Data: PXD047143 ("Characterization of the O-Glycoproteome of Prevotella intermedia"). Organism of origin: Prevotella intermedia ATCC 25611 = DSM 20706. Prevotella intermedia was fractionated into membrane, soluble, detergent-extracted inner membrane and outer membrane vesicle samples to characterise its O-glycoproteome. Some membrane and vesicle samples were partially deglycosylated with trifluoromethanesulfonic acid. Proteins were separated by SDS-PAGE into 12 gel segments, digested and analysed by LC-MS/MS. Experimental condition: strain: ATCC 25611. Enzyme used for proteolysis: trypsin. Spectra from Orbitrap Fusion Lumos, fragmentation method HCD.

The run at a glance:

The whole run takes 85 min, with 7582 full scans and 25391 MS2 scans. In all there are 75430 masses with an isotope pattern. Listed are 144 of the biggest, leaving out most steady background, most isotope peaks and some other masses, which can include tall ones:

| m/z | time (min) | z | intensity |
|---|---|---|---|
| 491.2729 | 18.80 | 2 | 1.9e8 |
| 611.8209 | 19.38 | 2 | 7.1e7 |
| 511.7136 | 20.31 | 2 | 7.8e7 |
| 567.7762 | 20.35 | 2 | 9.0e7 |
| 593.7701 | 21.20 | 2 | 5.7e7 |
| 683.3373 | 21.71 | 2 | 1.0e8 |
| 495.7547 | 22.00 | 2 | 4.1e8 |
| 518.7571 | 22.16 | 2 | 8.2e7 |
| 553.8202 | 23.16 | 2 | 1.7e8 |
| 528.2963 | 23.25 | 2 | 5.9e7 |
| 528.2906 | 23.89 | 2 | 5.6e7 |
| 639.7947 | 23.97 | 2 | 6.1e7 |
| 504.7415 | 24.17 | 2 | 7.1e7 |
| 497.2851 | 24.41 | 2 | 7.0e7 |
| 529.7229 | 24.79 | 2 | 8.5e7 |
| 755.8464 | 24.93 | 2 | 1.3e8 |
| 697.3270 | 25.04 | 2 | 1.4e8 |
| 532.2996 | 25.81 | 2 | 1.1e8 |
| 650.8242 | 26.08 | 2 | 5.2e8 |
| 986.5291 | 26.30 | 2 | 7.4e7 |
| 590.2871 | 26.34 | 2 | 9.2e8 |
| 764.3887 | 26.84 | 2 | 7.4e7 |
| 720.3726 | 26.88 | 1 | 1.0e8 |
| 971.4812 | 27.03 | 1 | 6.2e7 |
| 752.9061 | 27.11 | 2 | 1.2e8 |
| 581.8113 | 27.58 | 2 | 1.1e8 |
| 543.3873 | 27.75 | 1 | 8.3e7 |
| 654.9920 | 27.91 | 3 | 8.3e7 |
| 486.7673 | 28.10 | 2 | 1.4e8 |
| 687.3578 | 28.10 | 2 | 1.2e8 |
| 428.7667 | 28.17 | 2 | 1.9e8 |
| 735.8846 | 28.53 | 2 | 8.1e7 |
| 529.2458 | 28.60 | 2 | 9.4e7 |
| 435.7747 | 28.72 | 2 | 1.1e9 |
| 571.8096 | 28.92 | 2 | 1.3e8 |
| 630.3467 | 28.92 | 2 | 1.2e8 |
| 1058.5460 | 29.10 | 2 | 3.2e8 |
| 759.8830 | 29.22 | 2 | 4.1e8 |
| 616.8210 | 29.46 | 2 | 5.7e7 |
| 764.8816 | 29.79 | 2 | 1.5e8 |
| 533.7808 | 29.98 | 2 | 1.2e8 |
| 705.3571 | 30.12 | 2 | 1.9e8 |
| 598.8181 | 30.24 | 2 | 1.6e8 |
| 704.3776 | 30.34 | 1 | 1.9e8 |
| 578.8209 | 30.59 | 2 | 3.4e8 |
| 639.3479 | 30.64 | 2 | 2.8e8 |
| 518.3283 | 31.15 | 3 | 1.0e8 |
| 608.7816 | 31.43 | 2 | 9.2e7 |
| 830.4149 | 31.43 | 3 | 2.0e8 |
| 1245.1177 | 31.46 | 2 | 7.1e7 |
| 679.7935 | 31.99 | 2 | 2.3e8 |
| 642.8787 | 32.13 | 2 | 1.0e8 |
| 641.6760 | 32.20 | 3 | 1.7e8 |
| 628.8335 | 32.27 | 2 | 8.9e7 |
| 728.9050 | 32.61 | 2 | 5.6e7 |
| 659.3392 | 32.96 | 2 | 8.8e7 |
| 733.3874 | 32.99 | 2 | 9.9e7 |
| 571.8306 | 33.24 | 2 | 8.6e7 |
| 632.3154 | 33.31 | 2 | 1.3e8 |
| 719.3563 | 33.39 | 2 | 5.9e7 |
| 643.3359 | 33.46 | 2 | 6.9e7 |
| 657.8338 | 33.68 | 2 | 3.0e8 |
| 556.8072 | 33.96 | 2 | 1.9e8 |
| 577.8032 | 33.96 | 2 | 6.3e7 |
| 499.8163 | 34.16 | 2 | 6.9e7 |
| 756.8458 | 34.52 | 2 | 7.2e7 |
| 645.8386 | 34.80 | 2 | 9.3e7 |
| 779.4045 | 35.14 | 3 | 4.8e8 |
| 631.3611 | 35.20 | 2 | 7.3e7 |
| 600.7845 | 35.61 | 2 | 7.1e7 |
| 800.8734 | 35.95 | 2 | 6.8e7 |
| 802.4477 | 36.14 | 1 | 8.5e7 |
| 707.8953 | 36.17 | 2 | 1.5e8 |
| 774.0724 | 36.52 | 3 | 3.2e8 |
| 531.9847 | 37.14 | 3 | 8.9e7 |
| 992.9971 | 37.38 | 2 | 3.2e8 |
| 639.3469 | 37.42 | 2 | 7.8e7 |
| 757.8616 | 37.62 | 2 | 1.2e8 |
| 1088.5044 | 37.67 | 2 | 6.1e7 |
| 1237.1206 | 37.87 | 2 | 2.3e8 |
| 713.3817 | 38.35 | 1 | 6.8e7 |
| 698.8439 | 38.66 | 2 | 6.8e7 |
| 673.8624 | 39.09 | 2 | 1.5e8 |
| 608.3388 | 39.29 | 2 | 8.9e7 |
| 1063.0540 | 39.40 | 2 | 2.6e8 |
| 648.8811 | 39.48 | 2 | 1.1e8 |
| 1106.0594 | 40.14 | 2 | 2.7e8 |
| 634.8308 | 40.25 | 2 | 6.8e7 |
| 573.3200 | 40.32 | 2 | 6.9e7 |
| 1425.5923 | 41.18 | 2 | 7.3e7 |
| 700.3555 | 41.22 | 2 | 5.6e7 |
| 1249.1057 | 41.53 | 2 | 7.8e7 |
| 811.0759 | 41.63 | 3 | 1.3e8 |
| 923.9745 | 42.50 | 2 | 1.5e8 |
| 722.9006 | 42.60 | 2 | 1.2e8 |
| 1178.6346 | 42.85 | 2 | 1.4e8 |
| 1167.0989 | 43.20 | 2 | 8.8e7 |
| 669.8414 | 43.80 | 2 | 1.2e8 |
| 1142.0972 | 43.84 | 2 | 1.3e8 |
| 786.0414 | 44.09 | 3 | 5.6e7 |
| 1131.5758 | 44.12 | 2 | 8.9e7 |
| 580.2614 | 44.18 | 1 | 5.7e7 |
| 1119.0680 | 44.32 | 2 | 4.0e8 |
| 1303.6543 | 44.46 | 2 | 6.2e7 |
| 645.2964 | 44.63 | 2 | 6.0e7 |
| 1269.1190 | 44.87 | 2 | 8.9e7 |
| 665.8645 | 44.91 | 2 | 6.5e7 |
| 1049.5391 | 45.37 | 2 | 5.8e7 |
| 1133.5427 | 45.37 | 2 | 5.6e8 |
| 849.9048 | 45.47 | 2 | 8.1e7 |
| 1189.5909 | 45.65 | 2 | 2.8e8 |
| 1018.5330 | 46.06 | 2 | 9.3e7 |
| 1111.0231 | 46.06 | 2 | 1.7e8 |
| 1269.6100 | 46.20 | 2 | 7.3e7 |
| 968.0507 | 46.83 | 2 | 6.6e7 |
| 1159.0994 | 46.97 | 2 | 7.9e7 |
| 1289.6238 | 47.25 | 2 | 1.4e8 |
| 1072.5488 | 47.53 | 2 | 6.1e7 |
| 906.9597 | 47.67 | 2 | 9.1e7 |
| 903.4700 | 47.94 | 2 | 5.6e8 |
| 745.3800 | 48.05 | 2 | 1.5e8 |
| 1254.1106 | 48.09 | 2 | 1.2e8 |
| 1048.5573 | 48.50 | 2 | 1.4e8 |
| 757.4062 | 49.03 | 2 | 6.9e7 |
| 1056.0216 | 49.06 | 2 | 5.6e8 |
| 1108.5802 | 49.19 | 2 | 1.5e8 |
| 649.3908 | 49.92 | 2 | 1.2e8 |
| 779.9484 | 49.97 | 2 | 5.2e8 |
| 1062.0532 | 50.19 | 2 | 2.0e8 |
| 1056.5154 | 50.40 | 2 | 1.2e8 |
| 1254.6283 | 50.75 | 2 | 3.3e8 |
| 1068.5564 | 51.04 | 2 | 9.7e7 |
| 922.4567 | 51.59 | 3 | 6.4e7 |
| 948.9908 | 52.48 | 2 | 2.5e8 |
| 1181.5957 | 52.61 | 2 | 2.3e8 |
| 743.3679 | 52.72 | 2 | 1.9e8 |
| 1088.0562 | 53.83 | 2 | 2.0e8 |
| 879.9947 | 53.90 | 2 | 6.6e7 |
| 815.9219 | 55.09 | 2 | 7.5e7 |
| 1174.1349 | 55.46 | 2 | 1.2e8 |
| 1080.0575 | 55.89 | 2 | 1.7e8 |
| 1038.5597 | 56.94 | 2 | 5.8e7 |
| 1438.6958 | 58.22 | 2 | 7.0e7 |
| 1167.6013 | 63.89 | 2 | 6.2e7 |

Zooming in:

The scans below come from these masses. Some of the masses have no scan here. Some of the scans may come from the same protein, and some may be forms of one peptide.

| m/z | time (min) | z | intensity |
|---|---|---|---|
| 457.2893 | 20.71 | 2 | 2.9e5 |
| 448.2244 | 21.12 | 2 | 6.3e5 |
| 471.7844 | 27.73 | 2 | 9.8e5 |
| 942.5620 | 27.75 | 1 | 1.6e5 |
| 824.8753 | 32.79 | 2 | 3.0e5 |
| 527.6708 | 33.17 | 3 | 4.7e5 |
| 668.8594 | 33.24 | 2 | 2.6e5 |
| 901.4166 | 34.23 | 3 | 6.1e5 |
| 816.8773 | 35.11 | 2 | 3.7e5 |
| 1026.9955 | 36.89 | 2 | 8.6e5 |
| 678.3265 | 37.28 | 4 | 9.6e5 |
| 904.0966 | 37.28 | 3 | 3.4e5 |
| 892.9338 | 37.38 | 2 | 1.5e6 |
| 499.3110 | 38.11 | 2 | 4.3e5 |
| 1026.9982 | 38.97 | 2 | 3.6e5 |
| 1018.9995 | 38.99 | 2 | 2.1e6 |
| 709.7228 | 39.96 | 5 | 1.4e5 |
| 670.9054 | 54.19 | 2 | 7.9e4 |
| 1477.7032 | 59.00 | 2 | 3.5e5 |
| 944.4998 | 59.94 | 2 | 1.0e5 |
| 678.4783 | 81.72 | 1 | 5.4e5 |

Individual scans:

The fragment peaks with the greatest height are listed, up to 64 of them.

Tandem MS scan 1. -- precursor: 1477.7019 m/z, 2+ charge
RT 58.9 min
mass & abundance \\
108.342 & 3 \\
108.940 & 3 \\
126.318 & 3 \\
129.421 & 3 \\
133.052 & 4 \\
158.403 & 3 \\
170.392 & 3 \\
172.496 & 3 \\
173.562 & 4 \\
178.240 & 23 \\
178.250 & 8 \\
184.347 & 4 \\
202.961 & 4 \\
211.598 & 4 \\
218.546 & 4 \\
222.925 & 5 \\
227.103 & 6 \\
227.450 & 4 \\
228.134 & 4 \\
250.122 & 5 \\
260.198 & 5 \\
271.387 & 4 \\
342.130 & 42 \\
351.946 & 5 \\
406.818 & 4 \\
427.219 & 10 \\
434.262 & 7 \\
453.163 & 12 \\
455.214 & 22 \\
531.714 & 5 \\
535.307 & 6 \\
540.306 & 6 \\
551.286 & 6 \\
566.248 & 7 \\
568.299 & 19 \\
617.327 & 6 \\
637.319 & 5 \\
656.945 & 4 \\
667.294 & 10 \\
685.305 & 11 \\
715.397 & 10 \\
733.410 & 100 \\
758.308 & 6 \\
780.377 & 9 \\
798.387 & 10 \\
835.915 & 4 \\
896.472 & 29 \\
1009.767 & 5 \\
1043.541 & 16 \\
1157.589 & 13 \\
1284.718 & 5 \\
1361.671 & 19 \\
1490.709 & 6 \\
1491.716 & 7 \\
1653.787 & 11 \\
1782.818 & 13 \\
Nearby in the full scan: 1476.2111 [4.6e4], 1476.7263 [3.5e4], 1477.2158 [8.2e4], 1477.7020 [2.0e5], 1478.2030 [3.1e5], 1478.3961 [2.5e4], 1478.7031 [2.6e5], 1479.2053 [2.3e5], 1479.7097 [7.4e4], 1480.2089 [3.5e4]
Match: ITEPEDLLNFEYEGFNFYPTTSSLK
Match confidence: 0.99
Interpreted peaks: 227.103 (internal-EP); 228.134 (internal-LN); 260.198 (y2); 342.130 (internal-PED); 434.262 (y4); 455.214 (internal-PEDL); 535.307 (y5); 568.299 (internal-PEDLL); 667.294 (b6-H2O); 685.305 (b6); 715.397 (y7-H2O); 733.410 (y7); 780.377 (b7-H2O); 798.387 (b7); 896.472 (y8); 1043.541 (y9); 1157.589 (y10); 1361.671 (y12); 1490.709 (y13); 1491.716 (y13 isotope); 1653.787 (y14); 1782.818 (y15)

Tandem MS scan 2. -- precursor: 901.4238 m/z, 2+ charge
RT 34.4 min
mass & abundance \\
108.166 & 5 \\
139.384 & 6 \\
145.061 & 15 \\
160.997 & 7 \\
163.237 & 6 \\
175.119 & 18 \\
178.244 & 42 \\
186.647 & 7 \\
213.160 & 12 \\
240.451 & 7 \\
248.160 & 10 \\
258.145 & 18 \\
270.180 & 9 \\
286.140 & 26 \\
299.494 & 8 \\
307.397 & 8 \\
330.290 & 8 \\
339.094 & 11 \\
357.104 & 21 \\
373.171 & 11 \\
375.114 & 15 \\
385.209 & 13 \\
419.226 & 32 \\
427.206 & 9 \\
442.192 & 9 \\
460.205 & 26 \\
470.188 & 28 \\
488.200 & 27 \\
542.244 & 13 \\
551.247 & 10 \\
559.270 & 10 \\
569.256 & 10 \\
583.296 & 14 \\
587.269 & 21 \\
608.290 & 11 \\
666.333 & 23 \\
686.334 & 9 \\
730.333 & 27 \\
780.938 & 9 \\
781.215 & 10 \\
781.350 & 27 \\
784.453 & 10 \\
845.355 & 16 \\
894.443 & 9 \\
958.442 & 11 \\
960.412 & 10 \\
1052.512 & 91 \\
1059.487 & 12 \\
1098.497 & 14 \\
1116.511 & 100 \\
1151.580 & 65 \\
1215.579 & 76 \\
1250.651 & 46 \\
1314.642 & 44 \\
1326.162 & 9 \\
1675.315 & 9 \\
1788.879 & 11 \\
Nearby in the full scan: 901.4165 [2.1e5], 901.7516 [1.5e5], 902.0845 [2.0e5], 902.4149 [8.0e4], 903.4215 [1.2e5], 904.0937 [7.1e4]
Match: SDN[+0.9840]GIVVGTIDM[+15.9949]GVHDR
Match confidence: 0.90
Interpreted peaks: 175.119 (y1); 213.160 (internal-IV); 258.145 (internal-VGT); 270.180 (internal-GIV); 286.140 (internal-N[+0.9840]GI); 357.104 (b4-H2O); 375.114 (b4); 385.209 (internal-N[+0.9840]GIV); 427.206 (y3); 460.205 (a5); 470.188 (b5-H2O); 488.200 (b5); 559.270 (a6); 569.256 (b6-H2O); 583.296 (y5); 587.269 (b6); 608.290 (y11 2+); 666.333 (y6-CH4SO); 686.334 (b7); 730.333 (y6); 845.355 (y7); 894.443 (y8-CH4SO); 958.442 (y8); 1052.512 (y10-CH4SO); 1059.487 (y9); 1098.497 (y10-H2O); 1116.511 (y10); 1151.580 (y11-CH4SO); 1215.579 (y11); 1250.651 (y12-CH4SO); 1314.642 (y12)

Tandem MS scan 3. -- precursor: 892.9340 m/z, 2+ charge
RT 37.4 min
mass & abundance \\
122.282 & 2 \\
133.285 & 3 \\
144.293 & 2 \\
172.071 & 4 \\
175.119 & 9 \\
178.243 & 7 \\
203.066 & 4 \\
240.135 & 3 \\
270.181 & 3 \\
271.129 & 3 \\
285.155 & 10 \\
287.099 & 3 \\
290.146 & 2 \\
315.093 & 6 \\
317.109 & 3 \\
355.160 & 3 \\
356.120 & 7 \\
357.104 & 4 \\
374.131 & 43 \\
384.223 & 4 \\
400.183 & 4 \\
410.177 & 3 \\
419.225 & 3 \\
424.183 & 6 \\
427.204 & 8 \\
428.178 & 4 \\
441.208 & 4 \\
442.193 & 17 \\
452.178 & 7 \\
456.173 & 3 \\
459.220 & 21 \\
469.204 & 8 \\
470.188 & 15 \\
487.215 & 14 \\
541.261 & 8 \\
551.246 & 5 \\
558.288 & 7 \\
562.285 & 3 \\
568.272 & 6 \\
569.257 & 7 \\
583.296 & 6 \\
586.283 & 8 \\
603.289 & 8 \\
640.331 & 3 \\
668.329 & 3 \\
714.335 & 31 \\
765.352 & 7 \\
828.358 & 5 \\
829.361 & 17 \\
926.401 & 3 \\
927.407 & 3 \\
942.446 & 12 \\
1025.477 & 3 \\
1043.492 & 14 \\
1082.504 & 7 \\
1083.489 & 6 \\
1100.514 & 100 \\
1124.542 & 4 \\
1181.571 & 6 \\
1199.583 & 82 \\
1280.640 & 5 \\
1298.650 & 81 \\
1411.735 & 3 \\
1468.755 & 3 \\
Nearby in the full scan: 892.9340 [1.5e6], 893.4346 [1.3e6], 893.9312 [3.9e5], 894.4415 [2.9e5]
Relative to scan 2, this peptide measures about 16.98 Da lighter. Shared peaks include scan 2's y1, y3 and y5.
Match: SDNGIVVGTIDMGVHDR
Match confidence: 0.99
Interpreted peaks: 172.071 (internal-NG); 175.119 (y1); 203.066 (b2); 270.181 (internal-GIV); 285.155 (internal-NGI); 287.099 (internal-DNG); 290.146 (y2); 317.109 (b3); 356.120 (b4-H2O); 357.104 (b4-NH3); 374.131 (b4); 384.223 (internal-NGIV); 400.183 (internal-DNGI); 410.177 (y3-NH3); 427.204 (y3); 459.220 (a5); 469.204 (b5-H2O); 470.188 (b5-NH3); 487.215 (b5); 558.288 (a6); 568.272 (b6-H2O); 569.257 (b6-NH3); 583.296 (y5); 586.283 (b6); 668.329 (b7-NH3); 714.335 (y6); 829.361 (y7); 942.446 (y8); 1025.477 (y9-H2O); 1043.492 (y9); 1082.504 (y10-H2O); 1083.489 (y10-NH3); 1100.514 (y10); 1181.571 (y11-H2O); 1199.583 (y11); 1280.640 (y12-H2O); 1298.650 (y12); 1411.735 (y13); 1468.755 (y14)

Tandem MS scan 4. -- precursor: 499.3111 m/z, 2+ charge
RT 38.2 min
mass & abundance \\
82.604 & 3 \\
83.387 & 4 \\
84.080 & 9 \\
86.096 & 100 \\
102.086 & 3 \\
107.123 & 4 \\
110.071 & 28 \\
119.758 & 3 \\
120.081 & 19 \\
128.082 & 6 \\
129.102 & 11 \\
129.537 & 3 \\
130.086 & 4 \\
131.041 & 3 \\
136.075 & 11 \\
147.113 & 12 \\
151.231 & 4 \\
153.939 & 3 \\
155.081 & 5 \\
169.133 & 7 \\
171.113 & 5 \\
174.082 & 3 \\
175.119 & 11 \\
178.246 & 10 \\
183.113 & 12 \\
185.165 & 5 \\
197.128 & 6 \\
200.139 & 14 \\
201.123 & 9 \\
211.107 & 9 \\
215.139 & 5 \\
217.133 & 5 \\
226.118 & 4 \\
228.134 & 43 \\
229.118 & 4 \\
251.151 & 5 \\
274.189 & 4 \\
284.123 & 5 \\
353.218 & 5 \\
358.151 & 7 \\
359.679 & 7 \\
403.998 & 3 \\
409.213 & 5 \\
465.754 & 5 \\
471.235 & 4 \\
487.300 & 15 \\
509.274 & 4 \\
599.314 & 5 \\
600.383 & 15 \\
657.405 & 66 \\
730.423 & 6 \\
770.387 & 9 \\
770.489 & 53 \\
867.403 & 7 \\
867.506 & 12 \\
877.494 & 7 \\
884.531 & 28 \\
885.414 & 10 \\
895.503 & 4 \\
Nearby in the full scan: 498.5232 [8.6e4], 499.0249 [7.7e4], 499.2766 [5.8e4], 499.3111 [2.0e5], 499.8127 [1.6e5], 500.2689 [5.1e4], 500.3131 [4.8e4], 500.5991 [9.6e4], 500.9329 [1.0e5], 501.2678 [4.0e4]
Match: INLGLNVVR
Match confidence: 0.99
Interpreted peaks: 86.096 (immonium L/I); 171.113 (internal-LG); 175.119 (y1); 200.139 (a2); 211.107 (b2-NH3); 228.134 (b2); 274.189 (y2); 487.300 (y4); 600.383 (y5); 657.405 (y6); 770.489 (y7); 867.506 (y8-NH3); 884.531 (y8)

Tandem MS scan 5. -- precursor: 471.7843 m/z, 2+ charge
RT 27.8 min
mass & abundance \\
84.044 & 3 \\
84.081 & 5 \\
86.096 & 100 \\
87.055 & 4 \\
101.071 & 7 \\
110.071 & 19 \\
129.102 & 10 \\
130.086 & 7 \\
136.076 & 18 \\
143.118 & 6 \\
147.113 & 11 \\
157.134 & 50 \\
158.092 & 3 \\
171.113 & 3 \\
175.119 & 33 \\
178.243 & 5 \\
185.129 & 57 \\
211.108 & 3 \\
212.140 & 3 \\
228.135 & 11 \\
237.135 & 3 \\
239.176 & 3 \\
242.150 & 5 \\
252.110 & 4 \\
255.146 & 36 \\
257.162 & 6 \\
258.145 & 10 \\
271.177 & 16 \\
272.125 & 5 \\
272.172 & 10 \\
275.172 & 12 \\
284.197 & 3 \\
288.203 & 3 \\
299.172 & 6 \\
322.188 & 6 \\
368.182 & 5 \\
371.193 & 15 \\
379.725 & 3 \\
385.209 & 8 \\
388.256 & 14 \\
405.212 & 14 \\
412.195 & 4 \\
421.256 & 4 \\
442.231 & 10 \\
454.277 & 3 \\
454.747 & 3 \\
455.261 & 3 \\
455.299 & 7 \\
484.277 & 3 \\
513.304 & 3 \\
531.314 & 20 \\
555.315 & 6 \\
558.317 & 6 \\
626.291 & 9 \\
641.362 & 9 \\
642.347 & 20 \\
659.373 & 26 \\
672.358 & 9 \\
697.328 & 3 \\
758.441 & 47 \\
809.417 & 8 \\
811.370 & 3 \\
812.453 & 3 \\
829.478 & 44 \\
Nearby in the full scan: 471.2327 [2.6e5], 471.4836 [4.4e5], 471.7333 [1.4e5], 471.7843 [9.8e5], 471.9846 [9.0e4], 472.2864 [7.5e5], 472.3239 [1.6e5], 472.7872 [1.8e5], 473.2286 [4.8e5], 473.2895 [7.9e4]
Match: IAVQE[+14.0157]LQK
Match confidence: 0.90
Interpreted peaks: 84.044 (immonium Q-NH3); 84.081 (immonium K-NH3); 86.096 (immonium L/I); 101.071 (immonium Q); 129.102 (y1-H2O); 130.086 (y1-NH3); 143.118 (internal-AV-CO); 147.113 (y1); 157.134 (a2); 171.113 (internal-AV); 185.129 (b2); 228.135 (internal-VQ); 242.150 (internal-LQ); 257.162 (y2-H2O); 258.145 (y2-NH3); 272.125 (internal-QE[+14.0157]); 275.172 (y2); 284.197 (b3); 299.172 (internal-AVQ); 371.193 (internal-VQE[+14.0157]); 379.725 (y6 2+); 385.209 (internal-QE[+14.0157]L); 388.256 (y3); 442.231 (internal-AVQE[+14.0157]); 484.277 (internal-VQE[+14.0157]L); 513.304 (y4-H2O); 531.314 (y4); 555.315 (b5); 641.362 (y5-H2O); 642.347 (y5-NH3); 659.373 (y5); 758.441 (y6); 812.453 (y7-NH3); 829.478 (y7)

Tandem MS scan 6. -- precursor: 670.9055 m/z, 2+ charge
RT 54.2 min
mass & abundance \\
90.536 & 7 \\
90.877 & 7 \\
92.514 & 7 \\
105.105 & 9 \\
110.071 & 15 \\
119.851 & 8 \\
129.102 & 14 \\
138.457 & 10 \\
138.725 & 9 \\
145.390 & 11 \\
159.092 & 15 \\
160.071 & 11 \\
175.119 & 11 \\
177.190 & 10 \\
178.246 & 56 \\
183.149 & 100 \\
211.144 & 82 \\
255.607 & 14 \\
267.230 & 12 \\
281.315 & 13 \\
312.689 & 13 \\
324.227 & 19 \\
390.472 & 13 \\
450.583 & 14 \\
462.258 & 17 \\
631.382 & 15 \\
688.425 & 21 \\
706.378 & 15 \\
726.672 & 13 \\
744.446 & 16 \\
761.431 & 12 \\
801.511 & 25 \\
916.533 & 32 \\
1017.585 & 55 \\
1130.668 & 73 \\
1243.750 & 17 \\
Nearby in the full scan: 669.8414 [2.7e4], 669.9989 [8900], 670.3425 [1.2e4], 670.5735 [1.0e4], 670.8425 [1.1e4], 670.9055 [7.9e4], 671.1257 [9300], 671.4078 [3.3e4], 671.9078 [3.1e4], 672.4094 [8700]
Match: PLLTDILIESVK
Match confidence: 0.99
Interpreted peaks: 129.102 (y1-H2O); 183.149 (a2); 211.144 (b2); 324.227 (b3); 462.258 (y4); 688.425 (y6); 801.511 (y7); 916.533 (y8); 1017.585 (y9); 1130.668 (y10); 1243.750 (y11)

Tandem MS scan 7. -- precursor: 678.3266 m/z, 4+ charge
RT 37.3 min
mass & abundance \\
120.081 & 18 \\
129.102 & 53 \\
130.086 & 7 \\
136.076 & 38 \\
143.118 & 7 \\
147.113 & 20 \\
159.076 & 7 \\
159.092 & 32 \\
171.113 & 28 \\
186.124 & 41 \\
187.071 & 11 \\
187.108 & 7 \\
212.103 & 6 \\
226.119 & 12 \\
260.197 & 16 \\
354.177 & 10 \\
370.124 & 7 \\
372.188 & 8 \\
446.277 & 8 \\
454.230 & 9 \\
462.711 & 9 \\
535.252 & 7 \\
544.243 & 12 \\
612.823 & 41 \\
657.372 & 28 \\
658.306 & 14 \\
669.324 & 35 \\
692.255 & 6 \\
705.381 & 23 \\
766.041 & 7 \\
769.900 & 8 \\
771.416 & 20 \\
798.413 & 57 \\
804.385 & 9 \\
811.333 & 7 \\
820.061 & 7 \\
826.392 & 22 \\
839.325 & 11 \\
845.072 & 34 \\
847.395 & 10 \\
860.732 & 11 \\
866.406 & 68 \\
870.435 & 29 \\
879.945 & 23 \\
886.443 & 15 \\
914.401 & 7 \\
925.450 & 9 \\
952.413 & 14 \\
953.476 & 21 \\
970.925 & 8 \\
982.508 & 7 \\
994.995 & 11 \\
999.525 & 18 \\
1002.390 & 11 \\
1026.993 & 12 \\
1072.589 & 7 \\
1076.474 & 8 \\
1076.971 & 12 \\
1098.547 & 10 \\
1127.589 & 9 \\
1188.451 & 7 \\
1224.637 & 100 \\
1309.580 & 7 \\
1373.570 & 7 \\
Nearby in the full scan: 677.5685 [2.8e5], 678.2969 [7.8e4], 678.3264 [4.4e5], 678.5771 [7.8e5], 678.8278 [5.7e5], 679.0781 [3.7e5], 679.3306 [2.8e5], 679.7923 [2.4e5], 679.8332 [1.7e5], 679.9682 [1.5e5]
Match: IGEDDKM[+15.9949]FYGEGKPQLDNPNWLK
Match confidence: 0.99
Interpreted peaks: 120.081 (immonium F); 129.102 (y1-H2O); 130.086 (y1-NH3); 136.076 (immonium Y); 143.118 (a2); 147.113 (y1); 159.076 (internal-GE-CO); 159.092 (immonium W); 171.113 (b2); 186.124 (internal-GK); 187.071 (internal-GE); 212.103 (internal-NP); 226.119 (internal-PQ); 260.197 (y2); 372.188 (internal-GEGK); 446.277 (y3); 454.230 (internal-PQLD); 612.823 (y10 2+); 657.372 (y5); 658.306 (b6); 705.381 (y12 2+); 766.041 (y19 3+); 769.900 (y13 2+); 771.416 (y6); 798.413 (y14 2+); 804.385 (y20 3+); 847.395 (y21 3+); 866.406 (y22 3+); 879.945 (y15 2+); 886.443 (y7); 952.413 (b8); 953.476 (y16 2+); 982.508 (y8-NH3); 994.995 (y17-CH4SO 2+); 999.525 (y8); 1026.993 (y17 2+); 1127.589 (y9); 1224.637 (y10)

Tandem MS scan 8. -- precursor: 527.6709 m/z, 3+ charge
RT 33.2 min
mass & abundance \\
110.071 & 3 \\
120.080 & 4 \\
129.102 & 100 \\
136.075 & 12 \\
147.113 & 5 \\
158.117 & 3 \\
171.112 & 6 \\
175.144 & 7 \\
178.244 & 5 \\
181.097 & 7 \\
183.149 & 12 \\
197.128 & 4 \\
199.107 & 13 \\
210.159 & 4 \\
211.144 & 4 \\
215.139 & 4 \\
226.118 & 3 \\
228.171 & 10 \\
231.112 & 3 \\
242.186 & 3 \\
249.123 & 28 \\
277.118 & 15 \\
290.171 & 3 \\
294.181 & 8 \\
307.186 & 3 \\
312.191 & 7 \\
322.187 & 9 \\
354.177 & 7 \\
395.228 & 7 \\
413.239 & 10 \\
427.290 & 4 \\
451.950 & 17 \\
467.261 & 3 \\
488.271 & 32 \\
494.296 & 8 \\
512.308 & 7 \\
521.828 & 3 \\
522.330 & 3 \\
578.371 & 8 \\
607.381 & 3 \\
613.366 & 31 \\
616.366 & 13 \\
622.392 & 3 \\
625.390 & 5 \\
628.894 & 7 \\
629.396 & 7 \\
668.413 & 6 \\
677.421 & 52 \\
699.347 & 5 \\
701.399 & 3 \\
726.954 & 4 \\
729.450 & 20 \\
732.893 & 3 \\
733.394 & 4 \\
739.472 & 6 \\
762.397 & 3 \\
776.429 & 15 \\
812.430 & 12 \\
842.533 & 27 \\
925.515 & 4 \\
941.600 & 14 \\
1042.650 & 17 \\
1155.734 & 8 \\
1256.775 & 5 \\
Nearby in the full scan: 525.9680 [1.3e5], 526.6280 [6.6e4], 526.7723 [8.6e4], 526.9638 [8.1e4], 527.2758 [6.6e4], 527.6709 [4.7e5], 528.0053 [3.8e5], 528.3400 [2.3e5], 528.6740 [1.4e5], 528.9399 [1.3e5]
Match: no peptide assigned

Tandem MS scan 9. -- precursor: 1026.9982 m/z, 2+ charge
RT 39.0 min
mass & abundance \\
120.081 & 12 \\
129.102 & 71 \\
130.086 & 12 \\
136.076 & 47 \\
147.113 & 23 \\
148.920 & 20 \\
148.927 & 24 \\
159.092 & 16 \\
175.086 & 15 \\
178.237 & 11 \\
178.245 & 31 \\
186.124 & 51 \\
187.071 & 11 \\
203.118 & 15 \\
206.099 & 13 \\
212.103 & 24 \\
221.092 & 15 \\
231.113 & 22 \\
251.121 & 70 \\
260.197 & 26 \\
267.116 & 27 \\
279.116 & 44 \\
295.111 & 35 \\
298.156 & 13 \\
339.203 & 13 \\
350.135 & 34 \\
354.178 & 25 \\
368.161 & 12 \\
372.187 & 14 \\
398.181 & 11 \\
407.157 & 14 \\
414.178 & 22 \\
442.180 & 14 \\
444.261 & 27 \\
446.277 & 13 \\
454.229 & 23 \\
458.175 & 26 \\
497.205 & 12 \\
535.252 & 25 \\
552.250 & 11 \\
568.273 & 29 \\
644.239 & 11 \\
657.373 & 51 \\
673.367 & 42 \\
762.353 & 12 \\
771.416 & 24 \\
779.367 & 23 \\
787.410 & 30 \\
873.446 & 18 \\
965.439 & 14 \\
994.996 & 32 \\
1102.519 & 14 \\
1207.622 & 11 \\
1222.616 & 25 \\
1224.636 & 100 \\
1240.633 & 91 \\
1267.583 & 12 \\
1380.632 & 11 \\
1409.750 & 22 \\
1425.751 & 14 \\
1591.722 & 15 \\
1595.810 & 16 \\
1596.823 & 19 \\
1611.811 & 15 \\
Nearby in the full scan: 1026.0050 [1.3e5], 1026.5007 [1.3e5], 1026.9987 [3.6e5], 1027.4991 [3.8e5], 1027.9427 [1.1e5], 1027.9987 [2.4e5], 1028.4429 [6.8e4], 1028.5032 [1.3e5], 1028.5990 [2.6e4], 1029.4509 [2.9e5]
Compared with scan 7, this peptide measures about 657.30 Da lighter. Shared peaks include that scan's y1, y2, y3, y5, y6 and y10. Moved by the same mass: that scan's b8 to 295.111 (b2 here).
Match: M[+15.9949]FYGEGKPQLDNPNWLK
Match confidence: 0.99
Interpreted peaks: 120.081 (immonium F); 129.102 (y1-H2O); 130.086 (y1-NH3); 136.076 (immonium Y); 147.113 (y1); 159.092 (immonium W); 231.113 (b2-CH4SO); 260.197 (y2); 267.116 (a2); 295.111 (b2); 339.203 (internal-PQL); 350.135 (internal-YGE); 368.161 (internal-FYG); 372.187 (internal-GEGK); 398.181 (internal-PNW); 407.157 (internal-YGEG); 446.277 (y3); 454.229 (internal-PQLD); 458.175 (b3); 497.205 (internal-FYGE); 568.273 (internal-PQLDN); 644.239 (b5); 657.373 (y5); 771.416 (y6); 994.996 (p-CH4SO 2+); 1207.622 (y10-NH3); 1224.636 (y10); 1409.750 (y12); 1595.810 (y14); 1596.823 (y14 isotope)

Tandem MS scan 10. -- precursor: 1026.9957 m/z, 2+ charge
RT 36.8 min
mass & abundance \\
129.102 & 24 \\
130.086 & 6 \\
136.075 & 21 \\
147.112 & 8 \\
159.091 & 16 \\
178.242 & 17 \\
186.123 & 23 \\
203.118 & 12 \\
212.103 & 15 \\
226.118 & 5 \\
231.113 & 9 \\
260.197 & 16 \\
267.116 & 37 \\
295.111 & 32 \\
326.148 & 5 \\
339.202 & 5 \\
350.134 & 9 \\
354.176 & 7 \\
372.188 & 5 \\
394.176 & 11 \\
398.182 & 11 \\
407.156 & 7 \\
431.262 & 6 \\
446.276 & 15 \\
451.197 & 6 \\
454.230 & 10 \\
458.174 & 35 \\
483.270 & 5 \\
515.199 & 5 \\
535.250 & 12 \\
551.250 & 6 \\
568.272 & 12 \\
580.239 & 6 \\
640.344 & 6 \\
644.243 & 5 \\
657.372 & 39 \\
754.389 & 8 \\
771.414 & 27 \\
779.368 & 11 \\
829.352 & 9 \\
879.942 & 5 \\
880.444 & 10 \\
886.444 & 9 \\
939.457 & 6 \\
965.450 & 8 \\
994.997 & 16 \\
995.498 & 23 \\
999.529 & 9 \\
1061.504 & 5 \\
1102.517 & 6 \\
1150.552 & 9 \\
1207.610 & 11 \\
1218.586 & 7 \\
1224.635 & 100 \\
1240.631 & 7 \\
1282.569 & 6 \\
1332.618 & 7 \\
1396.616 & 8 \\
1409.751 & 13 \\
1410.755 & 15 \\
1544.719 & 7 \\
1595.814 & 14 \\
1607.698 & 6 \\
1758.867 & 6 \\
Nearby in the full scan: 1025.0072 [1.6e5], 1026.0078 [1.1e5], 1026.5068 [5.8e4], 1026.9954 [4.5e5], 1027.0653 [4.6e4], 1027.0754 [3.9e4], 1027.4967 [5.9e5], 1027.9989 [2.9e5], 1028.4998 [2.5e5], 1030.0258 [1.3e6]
Same precursor as scan 9, but 2 min earlier. Shared peaks include that scan's y1, y2, y3, y5, y6, y10, y12 and y14.
Match: M[+15.9949]FYGEGKPQLDNPNWLK
Match confidence: 0.99
Interpreted peaks: 129.102 (y1-H2O); 130.086 (y1-NH3); 136.075 (immonium Y); 147.112 (y1); 159.091 (immonium W); 186.123 (internal-GK); 212.103 (internal-NP); 226.118 (internal-PQ); 231.113 (b2-CH4SO); 260.197 (y2); 267.116 (a2); 295.111 (b2); 326.148 (internal-NPN); 339.202 (internal-PQL); 350.134 (internal-YGE); 372.188 (internal-GEGK); 394.176 (b3-CH4SO); 398.182 (internal-PNW); 407.156 (internal-YGEG); 446.276 (y3); 451.197 (b4-CH4SO); 454.230 (internal-PQLD); 458.174 (b3); 515.199 (b4); 568.272 (internal-PQLDN); 580.239 (b5-CH4SO); 640.344 (y5-NH3); 644.243 (b5); 657.372 (y5); 754.389 (y6-NH3); 771.414 (y6); 829.352 (b7); 879.942 (y15 2+); 886.444 (y7); 994.997 (p-CH4SO 2+); 995.498 (p-CH4SO 2+ isotope); 999.529 (y8); 1207.610 (y10-NH3); 1224.635 (y10); 1282.569 (b11); 1332.618 (b12-CH4SO); 1396.616 (b12); 1409.751 (y12); 1410.755 (y12 isotope); 1595.814 (y14); 1607.698 (b14); 1758.867 (y15)

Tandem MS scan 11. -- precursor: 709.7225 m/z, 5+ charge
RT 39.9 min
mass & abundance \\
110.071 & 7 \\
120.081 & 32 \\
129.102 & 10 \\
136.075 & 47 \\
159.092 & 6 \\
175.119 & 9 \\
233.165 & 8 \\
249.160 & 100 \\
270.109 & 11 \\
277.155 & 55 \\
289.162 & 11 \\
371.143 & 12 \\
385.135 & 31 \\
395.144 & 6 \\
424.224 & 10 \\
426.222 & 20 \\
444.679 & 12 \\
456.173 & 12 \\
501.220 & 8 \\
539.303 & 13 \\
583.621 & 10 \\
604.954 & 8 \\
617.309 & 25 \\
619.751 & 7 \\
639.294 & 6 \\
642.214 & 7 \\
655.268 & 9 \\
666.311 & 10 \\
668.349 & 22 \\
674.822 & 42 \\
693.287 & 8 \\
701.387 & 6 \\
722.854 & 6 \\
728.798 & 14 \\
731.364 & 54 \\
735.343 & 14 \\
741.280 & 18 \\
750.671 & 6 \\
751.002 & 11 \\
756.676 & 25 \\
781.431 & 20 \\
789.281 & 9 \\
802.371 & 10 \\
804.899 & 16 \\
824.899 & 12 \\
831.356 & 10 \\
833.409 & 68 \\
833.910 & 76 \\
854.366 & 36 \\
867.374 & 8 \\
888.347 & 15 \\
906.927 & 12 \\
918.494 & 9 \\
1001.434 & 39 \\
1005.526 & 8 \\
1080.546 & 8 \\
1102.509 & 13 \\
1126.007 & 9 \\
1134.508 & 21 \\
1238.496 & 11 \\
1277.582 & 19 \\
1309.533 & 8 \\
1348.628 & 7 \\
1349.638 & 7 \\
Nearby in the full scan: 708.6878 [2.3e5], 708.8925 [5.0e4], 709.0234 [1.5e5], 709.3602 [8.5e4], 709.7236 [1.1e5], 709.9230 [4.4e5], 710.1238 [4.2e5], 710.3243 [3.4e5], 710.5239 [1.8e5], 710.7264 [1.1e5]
Match: YIFPSC[+57.0215]C[+57.0215]HVIPGDDAM[+15.9949]GFIDNNSHIEIHNR
Match confidence: 0.99
Interpreted peaks: 110.071 (immonium H); 120.081 (immonium F); 136.075 (immonium Y); 175.119 (y1); 249.160 (a2); 270.109 (internal-PGD); 277.155 (b2); 289.162 (y2); 385.135 (internal-PGDD); 424.224 (b3); 426.222 (y3); 456.173 (internal-PGDDA); 539.303 (y4); 604.954 (y15 3+); 617.309 (y10 2+); 639.294 (b10 2+); 642.214 (internal-PSC[+57.0215]C[+57.0215]H); 666.311 (y11-NH3 2+); 668.349 (y5); 674.822 (y11 2+); 722.854 (y12-NH3 2+); 731.364 (y12 2+); 741.280 (internal-PSC[+57.0215]C[+57.0215]HV); 756.676 (y20 3+); 781.431 (y6); 804.899 (y13 2+); 824.899 (y14-NH3 2+); 831.356 (b14 2+); 833.409 (y14 2+); 833.910 (y14 2+ isotope); 906.927 (y15 2+); 918.494 (y7); 1005.526 (y8); 1102.509 (y20-CH4SO 2+); 1134.508 (y20 2+); 1277.582 (b10); 1348.628 (y11); 1349.638 (y11 isotope)

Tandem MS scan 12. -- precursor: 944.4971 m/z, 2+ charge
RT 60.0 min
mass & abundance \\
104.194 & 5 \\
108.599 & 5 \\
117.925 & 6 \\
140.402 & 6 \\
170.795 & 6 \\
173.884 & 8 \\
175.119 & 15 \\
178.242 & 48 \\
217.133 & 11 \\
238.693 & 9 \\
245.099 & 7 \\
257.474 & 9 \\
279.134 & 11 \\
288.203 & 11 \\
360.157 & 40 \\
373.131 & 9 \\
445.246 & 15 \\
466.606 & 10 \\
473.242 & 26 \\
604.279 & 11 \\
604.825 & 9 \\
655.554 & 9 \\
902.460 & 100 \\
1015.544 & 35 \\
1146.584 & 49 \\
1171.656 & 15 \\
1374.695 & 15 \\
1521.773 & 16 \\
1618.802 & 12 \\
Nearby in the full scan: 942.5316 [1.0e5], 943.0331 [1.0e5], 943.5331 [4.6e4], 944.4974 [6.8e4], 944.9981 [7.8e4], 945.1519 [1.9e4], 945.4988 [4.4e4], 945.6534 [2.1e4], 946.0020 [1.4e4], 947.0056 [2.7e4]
Match: VGLPFDIMLPLTDETAR
Match confidence: 0.90
Interpreted peaks: 175.119 (y1); 360.157 (internal-PFD); 473.242 (internal-LPFD); 604.279 (internal-PFDIM); 902.460 (y8); 1015.544 (y9); 1146.584 (y10); 1374.695 (y12); 1521.773 (y13)

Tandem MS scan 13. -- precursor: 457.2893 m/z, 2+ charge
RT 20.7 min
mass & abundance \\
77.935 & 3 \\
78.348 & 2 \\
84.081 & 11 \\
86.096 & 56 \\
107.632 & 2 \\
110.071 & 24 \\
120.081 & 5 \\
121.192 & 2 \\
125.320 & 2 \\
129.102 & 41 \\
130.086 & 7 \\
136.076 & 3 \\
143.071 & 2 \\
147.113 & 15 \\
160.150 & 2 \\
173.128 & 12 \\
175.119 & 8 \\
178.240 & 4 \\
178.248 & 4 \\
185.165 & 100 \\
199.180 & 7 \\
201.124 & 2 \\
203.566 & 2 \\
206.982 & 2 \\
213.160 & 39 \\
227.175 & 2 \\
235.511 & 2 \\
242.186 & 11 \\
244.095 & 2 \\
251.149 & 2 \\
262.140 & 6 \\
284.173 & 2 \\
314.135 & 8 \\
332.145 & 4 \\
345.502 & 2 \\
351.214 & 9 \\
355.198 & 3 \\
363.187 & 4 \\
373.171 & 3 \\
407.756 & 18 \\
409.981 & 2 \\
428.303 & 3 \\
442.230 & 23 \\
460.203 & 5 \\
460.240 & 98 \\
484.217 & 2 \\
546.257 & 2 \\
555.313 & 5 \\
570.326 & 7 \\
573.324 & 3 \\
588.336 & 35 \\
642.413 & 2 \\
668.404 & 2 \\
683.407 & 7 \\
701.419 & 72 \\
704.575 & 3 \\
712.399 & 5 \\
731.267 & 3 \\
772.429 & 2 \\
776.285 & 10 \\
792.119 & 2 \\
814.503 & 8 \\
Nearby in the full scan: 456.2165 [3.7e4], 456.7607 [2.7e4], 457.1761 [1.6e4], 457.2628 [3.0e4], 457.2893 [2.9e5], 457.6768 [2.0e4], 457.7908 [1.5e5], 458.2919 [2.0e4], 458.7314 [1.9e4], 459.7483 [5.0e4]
Match: VIIKPTDK
Match confidence: 0.99
Interpreted peaks: 84.081 (immonium K-NH3); 86.096 (immonium L/I); 129.102 (y1-H2O); 130.086 (y1-NH3); 147.113 (y1); 185.165 (a2); 199.180 (internal-II-CO); 213.160 (b2); 227.175 (internal-II); 242.186 (internal-IK); 262.140 (y2); 314.135 (internal-PTD); 351.214 (y6 2+); 363.187 (y3); 407.756 (y7 2+); 442.230 (y4-H2O); 460.240 (y4); 570.326 (y5-H2O); 588.336 (y5); 683.407 (y6-H2O); 701.419 (y6); 814.503 (y7)

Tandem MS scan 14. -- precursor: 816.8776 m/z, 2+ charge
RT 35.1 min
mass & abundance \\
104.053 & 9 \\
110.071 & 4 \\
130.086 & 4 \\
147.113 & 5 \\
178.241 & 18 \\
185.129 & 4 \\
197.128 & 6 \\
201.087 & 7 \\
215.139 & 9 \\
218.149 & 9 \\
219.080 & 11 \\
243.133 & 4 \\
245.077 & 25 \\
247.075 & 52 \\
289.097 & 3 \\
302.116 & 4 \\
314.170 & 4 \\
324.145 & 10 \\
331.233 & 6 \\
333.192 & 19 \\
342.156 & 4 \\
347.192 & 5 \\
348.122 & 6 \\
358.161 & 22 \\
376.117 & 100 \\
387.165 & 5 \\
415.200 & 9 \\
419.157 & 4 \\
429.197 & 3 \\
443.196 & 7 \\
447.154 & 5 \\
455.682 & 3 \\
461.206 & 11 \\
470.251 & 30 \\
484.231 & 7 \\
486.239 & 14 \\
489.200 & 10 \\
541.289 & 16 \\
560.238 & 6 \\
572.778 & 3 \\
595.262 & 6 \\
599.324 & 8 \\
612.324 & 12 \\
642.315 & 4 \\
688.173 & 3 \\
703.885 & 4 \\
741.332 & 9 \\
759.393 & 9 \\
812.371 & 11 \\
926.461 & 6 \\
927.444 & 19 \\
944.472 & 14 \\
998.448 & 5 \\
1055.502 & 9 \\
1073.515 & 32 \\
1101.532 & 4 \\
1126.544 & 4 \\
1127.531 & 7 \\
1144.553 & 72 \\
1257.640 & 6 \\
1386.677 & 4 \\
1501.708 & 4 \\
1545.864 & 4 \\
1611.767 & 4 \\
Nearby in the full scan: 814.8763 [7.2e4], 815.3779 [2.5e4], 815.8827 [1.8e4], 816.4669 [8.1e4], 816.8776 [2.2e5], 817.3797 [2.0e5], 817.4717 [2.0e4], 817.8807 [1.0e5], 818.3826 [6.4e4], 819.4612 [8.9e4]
Match: MDEIAEQGFAAHWK
Match confidence: 0.99
Interpreted peaks: 104.053 (immonium M); 110.071 (immonium H); 130.086 (y1-NH3); 147.113 (y1); 185.129 (internal-IA); 201.087 (internal-AE); 215.139 (internal-EI-CO); 219.080 (a2); 243.133 (internal-EI); 245.077 (internal-DE); 247.075 (b2); 314.170 (internal-EIA); 324.145 (internal-HW); 333.192 (y2); 348.122 (a3); 358.161 (internal-DEI); 376.117 (b3); 429.197 (internal-DEIA); 461.206 (a4); 470.251 (y3); 489.200 (b4); 541.289 (y4); 560.238 (b5); 572.778 (y10 2+); 612.324 (y5); 759.393 (y6); 927.444 (y8-NH3); 944.472 (y8); 1055.502 (y9-H2O); 1073.515 (y9); 1126.544 (y10-H2O); 1127.531 (y10-NH3); 1144.553 (y10); 1257.640 (y11); 1386.677 (y12); 1501.708 (y13)

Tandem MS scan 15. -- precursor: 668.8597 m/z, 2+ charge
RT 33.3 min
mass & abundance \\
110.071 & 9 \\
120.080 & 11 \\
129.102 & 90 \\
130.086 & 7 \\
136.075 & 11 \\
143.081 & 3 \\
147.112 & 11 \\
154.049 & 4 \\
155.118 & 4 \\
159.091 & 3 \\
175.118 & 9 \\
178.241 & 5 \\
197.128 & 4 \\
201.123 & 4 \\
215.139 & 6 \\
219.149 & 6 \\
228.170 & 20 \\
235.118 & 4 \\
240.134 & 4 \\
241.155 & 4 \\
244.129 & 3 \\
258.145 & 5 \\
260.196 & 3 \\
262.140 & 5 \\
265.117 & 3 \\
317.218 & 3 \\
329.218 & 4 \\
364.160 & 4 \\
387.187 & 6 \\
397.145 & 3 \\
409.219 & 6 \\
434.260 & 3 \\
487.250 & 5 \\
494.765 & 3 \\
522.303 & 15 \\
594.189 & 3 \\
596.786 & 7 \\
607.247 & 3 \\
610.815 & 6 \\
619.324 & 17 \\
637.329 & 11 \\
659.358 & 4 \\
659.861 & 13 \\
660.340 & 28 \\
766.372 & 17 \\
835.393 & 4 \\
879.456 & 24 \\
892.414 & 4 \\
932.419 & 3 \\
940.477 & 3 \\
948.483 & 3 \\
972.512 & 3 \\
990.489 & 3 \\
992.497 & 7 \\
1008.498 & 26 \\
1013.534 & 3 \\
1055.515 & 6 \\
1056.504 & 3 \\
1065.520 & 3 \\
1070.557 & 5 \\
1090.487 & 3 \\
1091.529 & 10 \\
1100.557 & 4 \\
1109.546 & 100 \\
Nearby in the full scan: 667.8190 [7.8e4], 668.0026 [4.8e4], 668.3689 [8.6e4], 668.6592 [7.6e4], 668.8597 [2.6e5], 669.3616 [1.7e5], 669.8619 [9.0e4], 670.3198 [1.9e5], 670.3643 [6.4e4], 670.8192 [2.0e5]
Match: VKTELEDLSFR
Match confidence: 0.99
Interpreted peaks: 120.080 (immonium F); 175.118 (y1); 201.123 (internal-LS); 228.170 (b2); 329.218 (b3); 409.219 (y3); 522.303 (y4); 610.815 (y10-NH3 2+); 619.324 (y10 2+); 637.329 (y5); 660.340 (p-NH3 2+); 766.372 (y6); 879.456 (y7); 990.489 (y8-H2O); 1008.498 (y8); 1091.529 (y9-H2O); 1109.546 (y9)

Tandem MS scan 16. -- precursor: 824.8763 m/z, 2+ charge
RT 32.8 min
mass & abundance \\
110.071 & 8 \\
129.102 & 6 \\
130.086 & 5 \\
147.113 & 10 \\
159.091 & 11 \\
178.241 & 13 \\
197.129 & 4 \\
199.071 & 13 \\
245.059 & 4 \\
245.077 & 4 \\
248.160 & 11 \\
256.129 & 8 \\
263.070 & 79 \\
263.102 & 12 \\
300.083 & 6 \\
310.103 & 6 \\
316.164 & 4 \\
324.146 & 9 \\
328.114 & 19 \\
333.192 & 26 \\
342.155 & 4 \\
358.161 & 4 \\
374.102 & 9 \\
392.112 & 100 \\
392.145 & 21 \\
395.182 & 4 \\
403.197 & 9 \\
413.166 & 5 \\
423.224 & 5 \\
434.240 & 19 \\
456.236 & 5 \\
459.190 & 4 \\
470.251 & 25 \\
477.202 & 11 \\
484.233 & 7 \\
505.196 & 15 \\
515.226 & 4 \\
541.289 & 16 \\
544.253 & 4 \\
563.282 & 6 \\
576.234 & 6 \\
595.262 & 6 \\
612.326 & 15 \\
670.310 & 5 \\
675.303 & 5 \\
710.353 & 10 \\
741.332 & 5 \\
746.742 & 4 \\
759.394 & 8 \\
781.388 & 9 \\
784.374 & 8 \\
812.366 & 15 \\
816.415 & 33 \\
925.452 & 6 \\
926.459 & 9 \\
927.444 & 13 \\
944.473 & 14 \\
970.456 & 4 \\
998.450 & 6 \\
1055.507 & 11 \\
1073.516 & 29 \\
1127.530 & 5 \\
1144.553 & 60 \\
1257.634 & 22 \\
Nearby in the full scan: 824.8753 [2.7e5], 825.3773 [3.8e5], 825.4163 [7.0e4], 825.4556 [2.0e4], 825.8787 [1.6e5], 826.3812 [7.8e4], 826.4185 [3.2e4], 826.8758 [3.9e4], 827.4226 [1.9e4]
Against scan 14, this peptide measures about 16.00 Da heavier. Shared peaks include scan 14's y3, y4, y5, y6, y8, y9, y10 and y11. Moved by the same mass: that scan's b2 to 263.070, b3 to 392.112, b4 to 505.196, b5 to 576.234.
Match: M[+15.9949]DEIAEQGFAAHWK
Match confidence: 0.99
Interpreted peaks: 110.071 (immonium H); 129.102 (y1-H2O); 130.086 (y1-NH3); 147.113 (y1); 159.091 (immonium W); 199.071 (b2-CH4SO); 245.059 (b2-H2O); 245.077 (internal-DE); 263.070 (b2); 316.164 (y2-NH3); 324.146 (internal-HW); 328.114 (b3-CH4SO); 333.192 (y2); 358.161 (internal-DEI); 374.102 (b3-H2O); 392.112 (b3); 395.182 (internal-AHW); 470.251 (y3); 477.202 (a4); 505.196 (b4); 541.289 (y4); 576.234 (b5); 612.326 (y5); 759.394 (y6); 816.415 (y7); 927.444 (y8-NH3); 944.473 (y8); 1055.507 (y9-H2O); 1073.516 (y9); 1127.530 (y10-NH3); 1144.553 (y10); 1257.634 (y11)

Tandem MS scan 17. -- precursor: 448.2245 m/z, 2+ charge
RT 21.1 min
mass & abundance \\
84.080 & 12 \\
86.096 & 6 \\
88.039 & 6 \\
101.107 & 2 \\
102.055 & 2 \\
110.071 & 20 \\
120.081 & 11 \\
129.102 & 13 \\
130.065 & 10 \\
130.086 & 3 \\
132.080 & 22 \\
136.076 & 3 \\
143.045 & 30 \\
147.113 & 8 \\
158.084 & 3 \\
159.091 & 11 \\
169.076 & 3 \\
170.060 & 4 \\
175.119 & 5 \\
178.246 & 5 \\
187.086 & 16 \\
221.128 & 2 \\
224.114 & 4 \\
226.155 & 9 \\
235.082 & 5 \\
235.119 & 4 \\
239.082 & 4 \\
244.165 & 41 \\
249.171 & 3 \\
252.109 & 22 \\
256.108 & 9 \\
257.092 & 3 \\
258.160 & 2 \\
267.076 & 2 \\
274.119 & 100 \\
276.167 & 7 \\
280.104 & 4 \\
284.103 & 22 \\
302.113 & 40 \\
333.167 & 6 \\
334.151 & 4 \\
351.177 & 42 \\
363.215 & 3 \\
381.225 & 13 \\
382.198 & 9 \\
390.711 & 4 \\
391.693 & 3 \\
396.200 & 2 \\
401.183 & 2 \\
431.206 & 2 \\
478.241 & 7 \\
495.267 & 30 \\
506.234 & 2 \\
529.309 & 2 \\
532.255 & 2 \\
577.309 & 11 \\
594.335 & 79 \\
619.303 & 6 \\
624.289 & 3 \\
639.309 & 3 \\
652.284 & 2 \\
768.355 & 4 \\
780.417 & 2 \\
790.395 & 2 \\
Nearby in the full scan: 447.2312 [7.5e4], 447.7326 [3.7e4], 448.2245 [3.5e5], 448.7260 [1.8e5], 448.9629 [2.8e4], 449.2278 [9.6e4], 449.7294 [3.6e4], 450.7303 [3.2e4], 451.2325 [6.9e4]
Match: DWVNHPK
Match confidence: 0.99
Interpreted peaks: 84.080 (immonium K-NH3); 88.039 (a1); 101.107 (immonium K); 110.071 (immonium H); 129.102 (y1-H2O); 130.086 (y1-NH3); 147.113 (y1); 159.091 (immonium W); 224.114 (internal-NH-CO); 226.155 (y2-H2O); 235.119 (internal-HP); 244.165 (y2); 252.109 (internal-NH); 274.119 (a2); 284.103 (b2-H2O); 302.113 (b2); 351.177 (internal-VNH); 363.215 (y3-H2O); 381.225 (y3); 382.198 (y6-NH3 2+); 390.711 (y6 2+); 401.183 (b3); 478.241 (y4-NH3); 495.267 (y4); 577.309 (y5-NH3); 594.335 (y5); 624.289 (a5); 652.284 (b5); 780.417 (y6)

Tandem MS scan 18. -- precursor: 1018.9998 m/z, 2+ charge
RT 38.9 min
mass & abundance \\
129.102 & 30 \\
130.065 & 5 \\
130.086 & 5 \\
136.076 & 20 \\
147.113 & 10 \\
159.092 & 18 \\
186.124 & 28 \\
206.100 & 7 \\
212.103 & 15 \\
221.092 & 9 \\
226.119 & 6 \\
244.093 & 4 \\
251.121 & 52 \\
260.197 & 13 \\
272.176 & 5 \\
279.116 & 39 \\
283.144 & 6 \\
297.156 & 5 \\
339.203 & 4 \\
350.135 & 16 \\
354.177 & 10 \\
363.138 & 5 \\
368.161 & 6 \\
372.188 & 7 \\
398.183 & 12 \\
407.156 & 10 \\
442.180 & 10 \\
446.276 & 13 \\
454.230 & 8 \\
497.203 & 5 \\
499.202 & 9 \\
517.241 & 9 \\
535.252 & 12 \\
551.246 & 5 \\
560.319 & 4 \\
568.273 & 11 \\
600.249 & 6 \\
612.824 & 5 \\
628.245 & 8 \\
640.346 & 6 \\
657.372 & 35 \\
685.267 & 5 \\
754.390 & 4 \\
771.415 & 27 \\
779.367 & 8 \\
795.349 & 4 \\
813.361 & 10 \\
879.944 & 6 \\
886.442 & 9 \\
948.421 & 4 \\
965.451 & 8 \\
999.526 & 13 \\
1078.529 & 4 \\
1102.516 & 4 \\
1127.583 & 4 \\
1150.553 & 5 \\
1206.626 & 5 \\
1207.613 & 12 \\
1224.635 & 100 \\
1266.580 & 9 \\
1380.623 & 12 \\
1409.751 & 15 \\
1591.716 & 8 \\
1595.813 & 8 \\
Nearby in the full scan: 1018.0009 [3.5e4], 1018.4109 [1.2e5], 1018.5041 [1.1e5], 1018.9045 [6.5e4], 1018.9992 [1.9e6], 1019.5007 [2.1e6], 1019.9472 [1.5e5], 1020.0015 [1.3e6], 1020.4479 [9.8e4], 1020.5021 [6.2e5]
Relative to scan 10, this peptide measures about 15.99 Da lighter. The peaks in common include that scan's y5, y6, y7, y8, y10, y12, y14 and y15 2+. Shifted by that mass: that scan's b2 to 279.116, b3 to 442.180, b4 to 499.202, b5 to 628.245, b7 to 813.361.
Match: MFYGEGKPQLDNPNWLK
Match confidence: 0.99
Interpreted peaks: 129.102 (y1-H2O); 130.086 (y1-NH3); 136.076 (immonium Y); 147.113 (y1); 159.092 (immonium W); 186.124 (internal-GK); 212.103 (internal-NP); 221.092 (internal-YG); 226.119 (internal-PQ); 244.093 (internal-GEG); 251.121 (a2); 260.197 (y2); 279.116 (b2); 339.203 (internal-PQL); 350.135 (internal-YGE); 368.161 (internal-FYG); 372.188 (internal-GEGK); 398.183 (internal-PNW); 407.156 (internal-YGEG); 442.180 (b3); 446.276 (y3); 454.230 (internal-PQLD); 497.203 (internal-FYGE); 499.202 (b4); 560.319 (y4); 568.273 (internal-PQLDN); 600.249 (a5); 612.824 (y10 2+); 628.245 (b5); 640.346 (y5-NH3); 657.372 (y5); 685.267 (b6); 754.390 (y6-NH3); 771.415 (y6); 795.349 (b7-H2O); 813.361 (b7); 879.944 (y15 2+); 886.442 (y7); 999.526 (y8); 1127.583 (y9); 1206.626 (y10-H2O); 1207.613 (y10-NH3); 1224.635 (y10); 1266.580 (b11); 1380.623 (b12); 1409.751 (y12); 1591.716 (b14); 1595.813 (y14)

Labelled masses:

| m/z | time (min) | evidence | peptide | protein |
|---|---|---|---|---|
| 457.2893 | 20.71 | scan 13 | VIIKPTDK | Biopolymer transporter ExbD (A0A2A6EPJ0) |
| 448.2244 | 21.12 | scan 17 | DWVNHPK | Bifunctional (P)ppGpp synthetase/guanosine-3',5'-bis(Diphosphate) 3'-pyrophosphohydrolase (A0A2M8TN25) |
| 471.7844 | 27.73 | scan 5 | IAVQE[+14.0157]LQK | Biopolymer transporter ExbD (A0A2A6EPJ0) |
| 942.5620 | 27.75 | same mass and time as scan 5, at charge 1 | IAVQE[+14.0157]LQK | Biopolymer transporter ExbD (A0A2A6EPJ0) |
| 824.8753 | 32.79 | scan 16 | M[+15.9949]DEIAEQGFAAHWK | Bifunctional (P)ppGpp synthetase/guanosine-3',5'-bis(Diphosphate) 3'-pyrophosphohydrolase (A0A2M8TN25) |
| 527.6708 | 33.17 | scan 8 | unassigned | - |
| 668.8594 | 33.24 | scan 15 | VKTELEDLSFR | Bifunctional (P)ppGpp synthetase/guanosine-3',5'-bis(Diphosphate) 3'-pyrophosphohydrolase (A0A2M8TN25) |
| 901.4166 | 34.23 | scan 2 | SDN[+0.9840]GIVVGTIDM[+15.9949]GVHDR | Bifunctional (P)ppGpp synthetase/guanosine-3',5'-bis(Diphosphate) 3'-pyrophosphohydrolase (A0A2M8TN25) |
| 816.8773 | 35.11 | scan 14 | MDEIAEQGFAAHWK | Bifunctional (P)ppGpp synthetase/guanosine-3',5'-bis(Diphosphate) 3'-pyrophosphohydrolase (A0A2M8TN25) |
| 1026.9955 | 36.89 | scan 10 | M[+15.9949]FYGEGKPQLDNPNWLK | Biopolymer transporter ExbD (A0A2A6EPJ0) |
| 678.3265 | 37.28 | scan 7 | IGEDDKM[+15.9949]FYGEGKPQLDNPNWLK | Biopolymer transporter ExbD (A0A2A6EPJ0) |
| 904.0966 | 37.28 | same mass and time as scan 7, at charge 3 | IGEDDKM[+15.9949]FYGEGKPQLDNPNWLK | Biopolymer transporter ExbD (A0A2A6EPJ0) |
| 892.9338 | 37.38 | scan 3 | SDNGIVVGTIDMGVHDR | Bifunctional (P)ppGpp synthetase/guanosine-3',5'-bis(Diphosphate) 3'-pyrophosphohydrolase (A0A2M8TN25) |
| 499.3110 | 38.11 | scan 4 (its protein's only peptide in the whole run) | INLGLNVVR | ispE (rests on one peptide) |
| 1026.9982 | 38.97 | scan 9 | M[+15.9949]FYGEGKPQLDNPNWLK | Biopolymer transporter ExbD (A0A2A6EPJ0) |
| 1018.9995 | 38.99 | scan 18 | MFYGEGKPQLDNPNWLK | Biopolymer transporter ExbD (A0A2A6EPJ0) |
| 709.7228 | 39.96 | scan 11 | YIFPSC[+57.0215]C[+57.0215]HVIPGDDAM[+15.9949]GFIDNNSHIEIHNR | Bifunctional (P)ppGpp synthetase/guanosine-3',5'-bis(Diphosphate) 3'-pyrophosphohydrolase (A0A2M8TN25) |
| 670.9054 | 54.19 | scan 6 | PLLTDILIESVK | UPF0246 protein CTM59_01520 (A0A2M8TLQ3) |
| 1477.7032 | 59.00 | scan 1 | ITEPEDLLNFEYEGFNFYPTTSSLK | UPF0246 protein CTM59_01520 (A0A2M8TLQ3) |
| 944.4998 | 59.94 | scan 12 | VGLPFDIMLPLTDETAR | DUF2520 domain-containing protein (A0A0T7AQ25) |
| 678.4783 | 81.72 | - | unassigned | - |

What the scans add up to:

- Scans 1 and 6: 2 peptides of UPF0246 protein CTM59_01520 (CTM59_01520, A0A2M8TLQ3). These scans cover residues 146-157 and 222-246 of its 261 residues.
- Scans 2, 3, 11, 14, 15, 16 and 17: 5 peptides of Bifunctional (P)ppGpp synthetase/guanosine-3',5'-bis(Diphosphate) 3'-pyrophosphohydrolase (CTM59_04345, A0A2M8TN25). These scans cover residues 198-208, 319-325, 353-366, 635-664 and 730-746 of its 769 residues.
- Scans 5, 7, 9, 10, 13 and 18: 4 peptides of Biopolymer transporter ExbD (CTM46_04290, A0A2A6EPJ0). These scans cover residues 73-95, 128-135 and 171-178 of its 219 residues.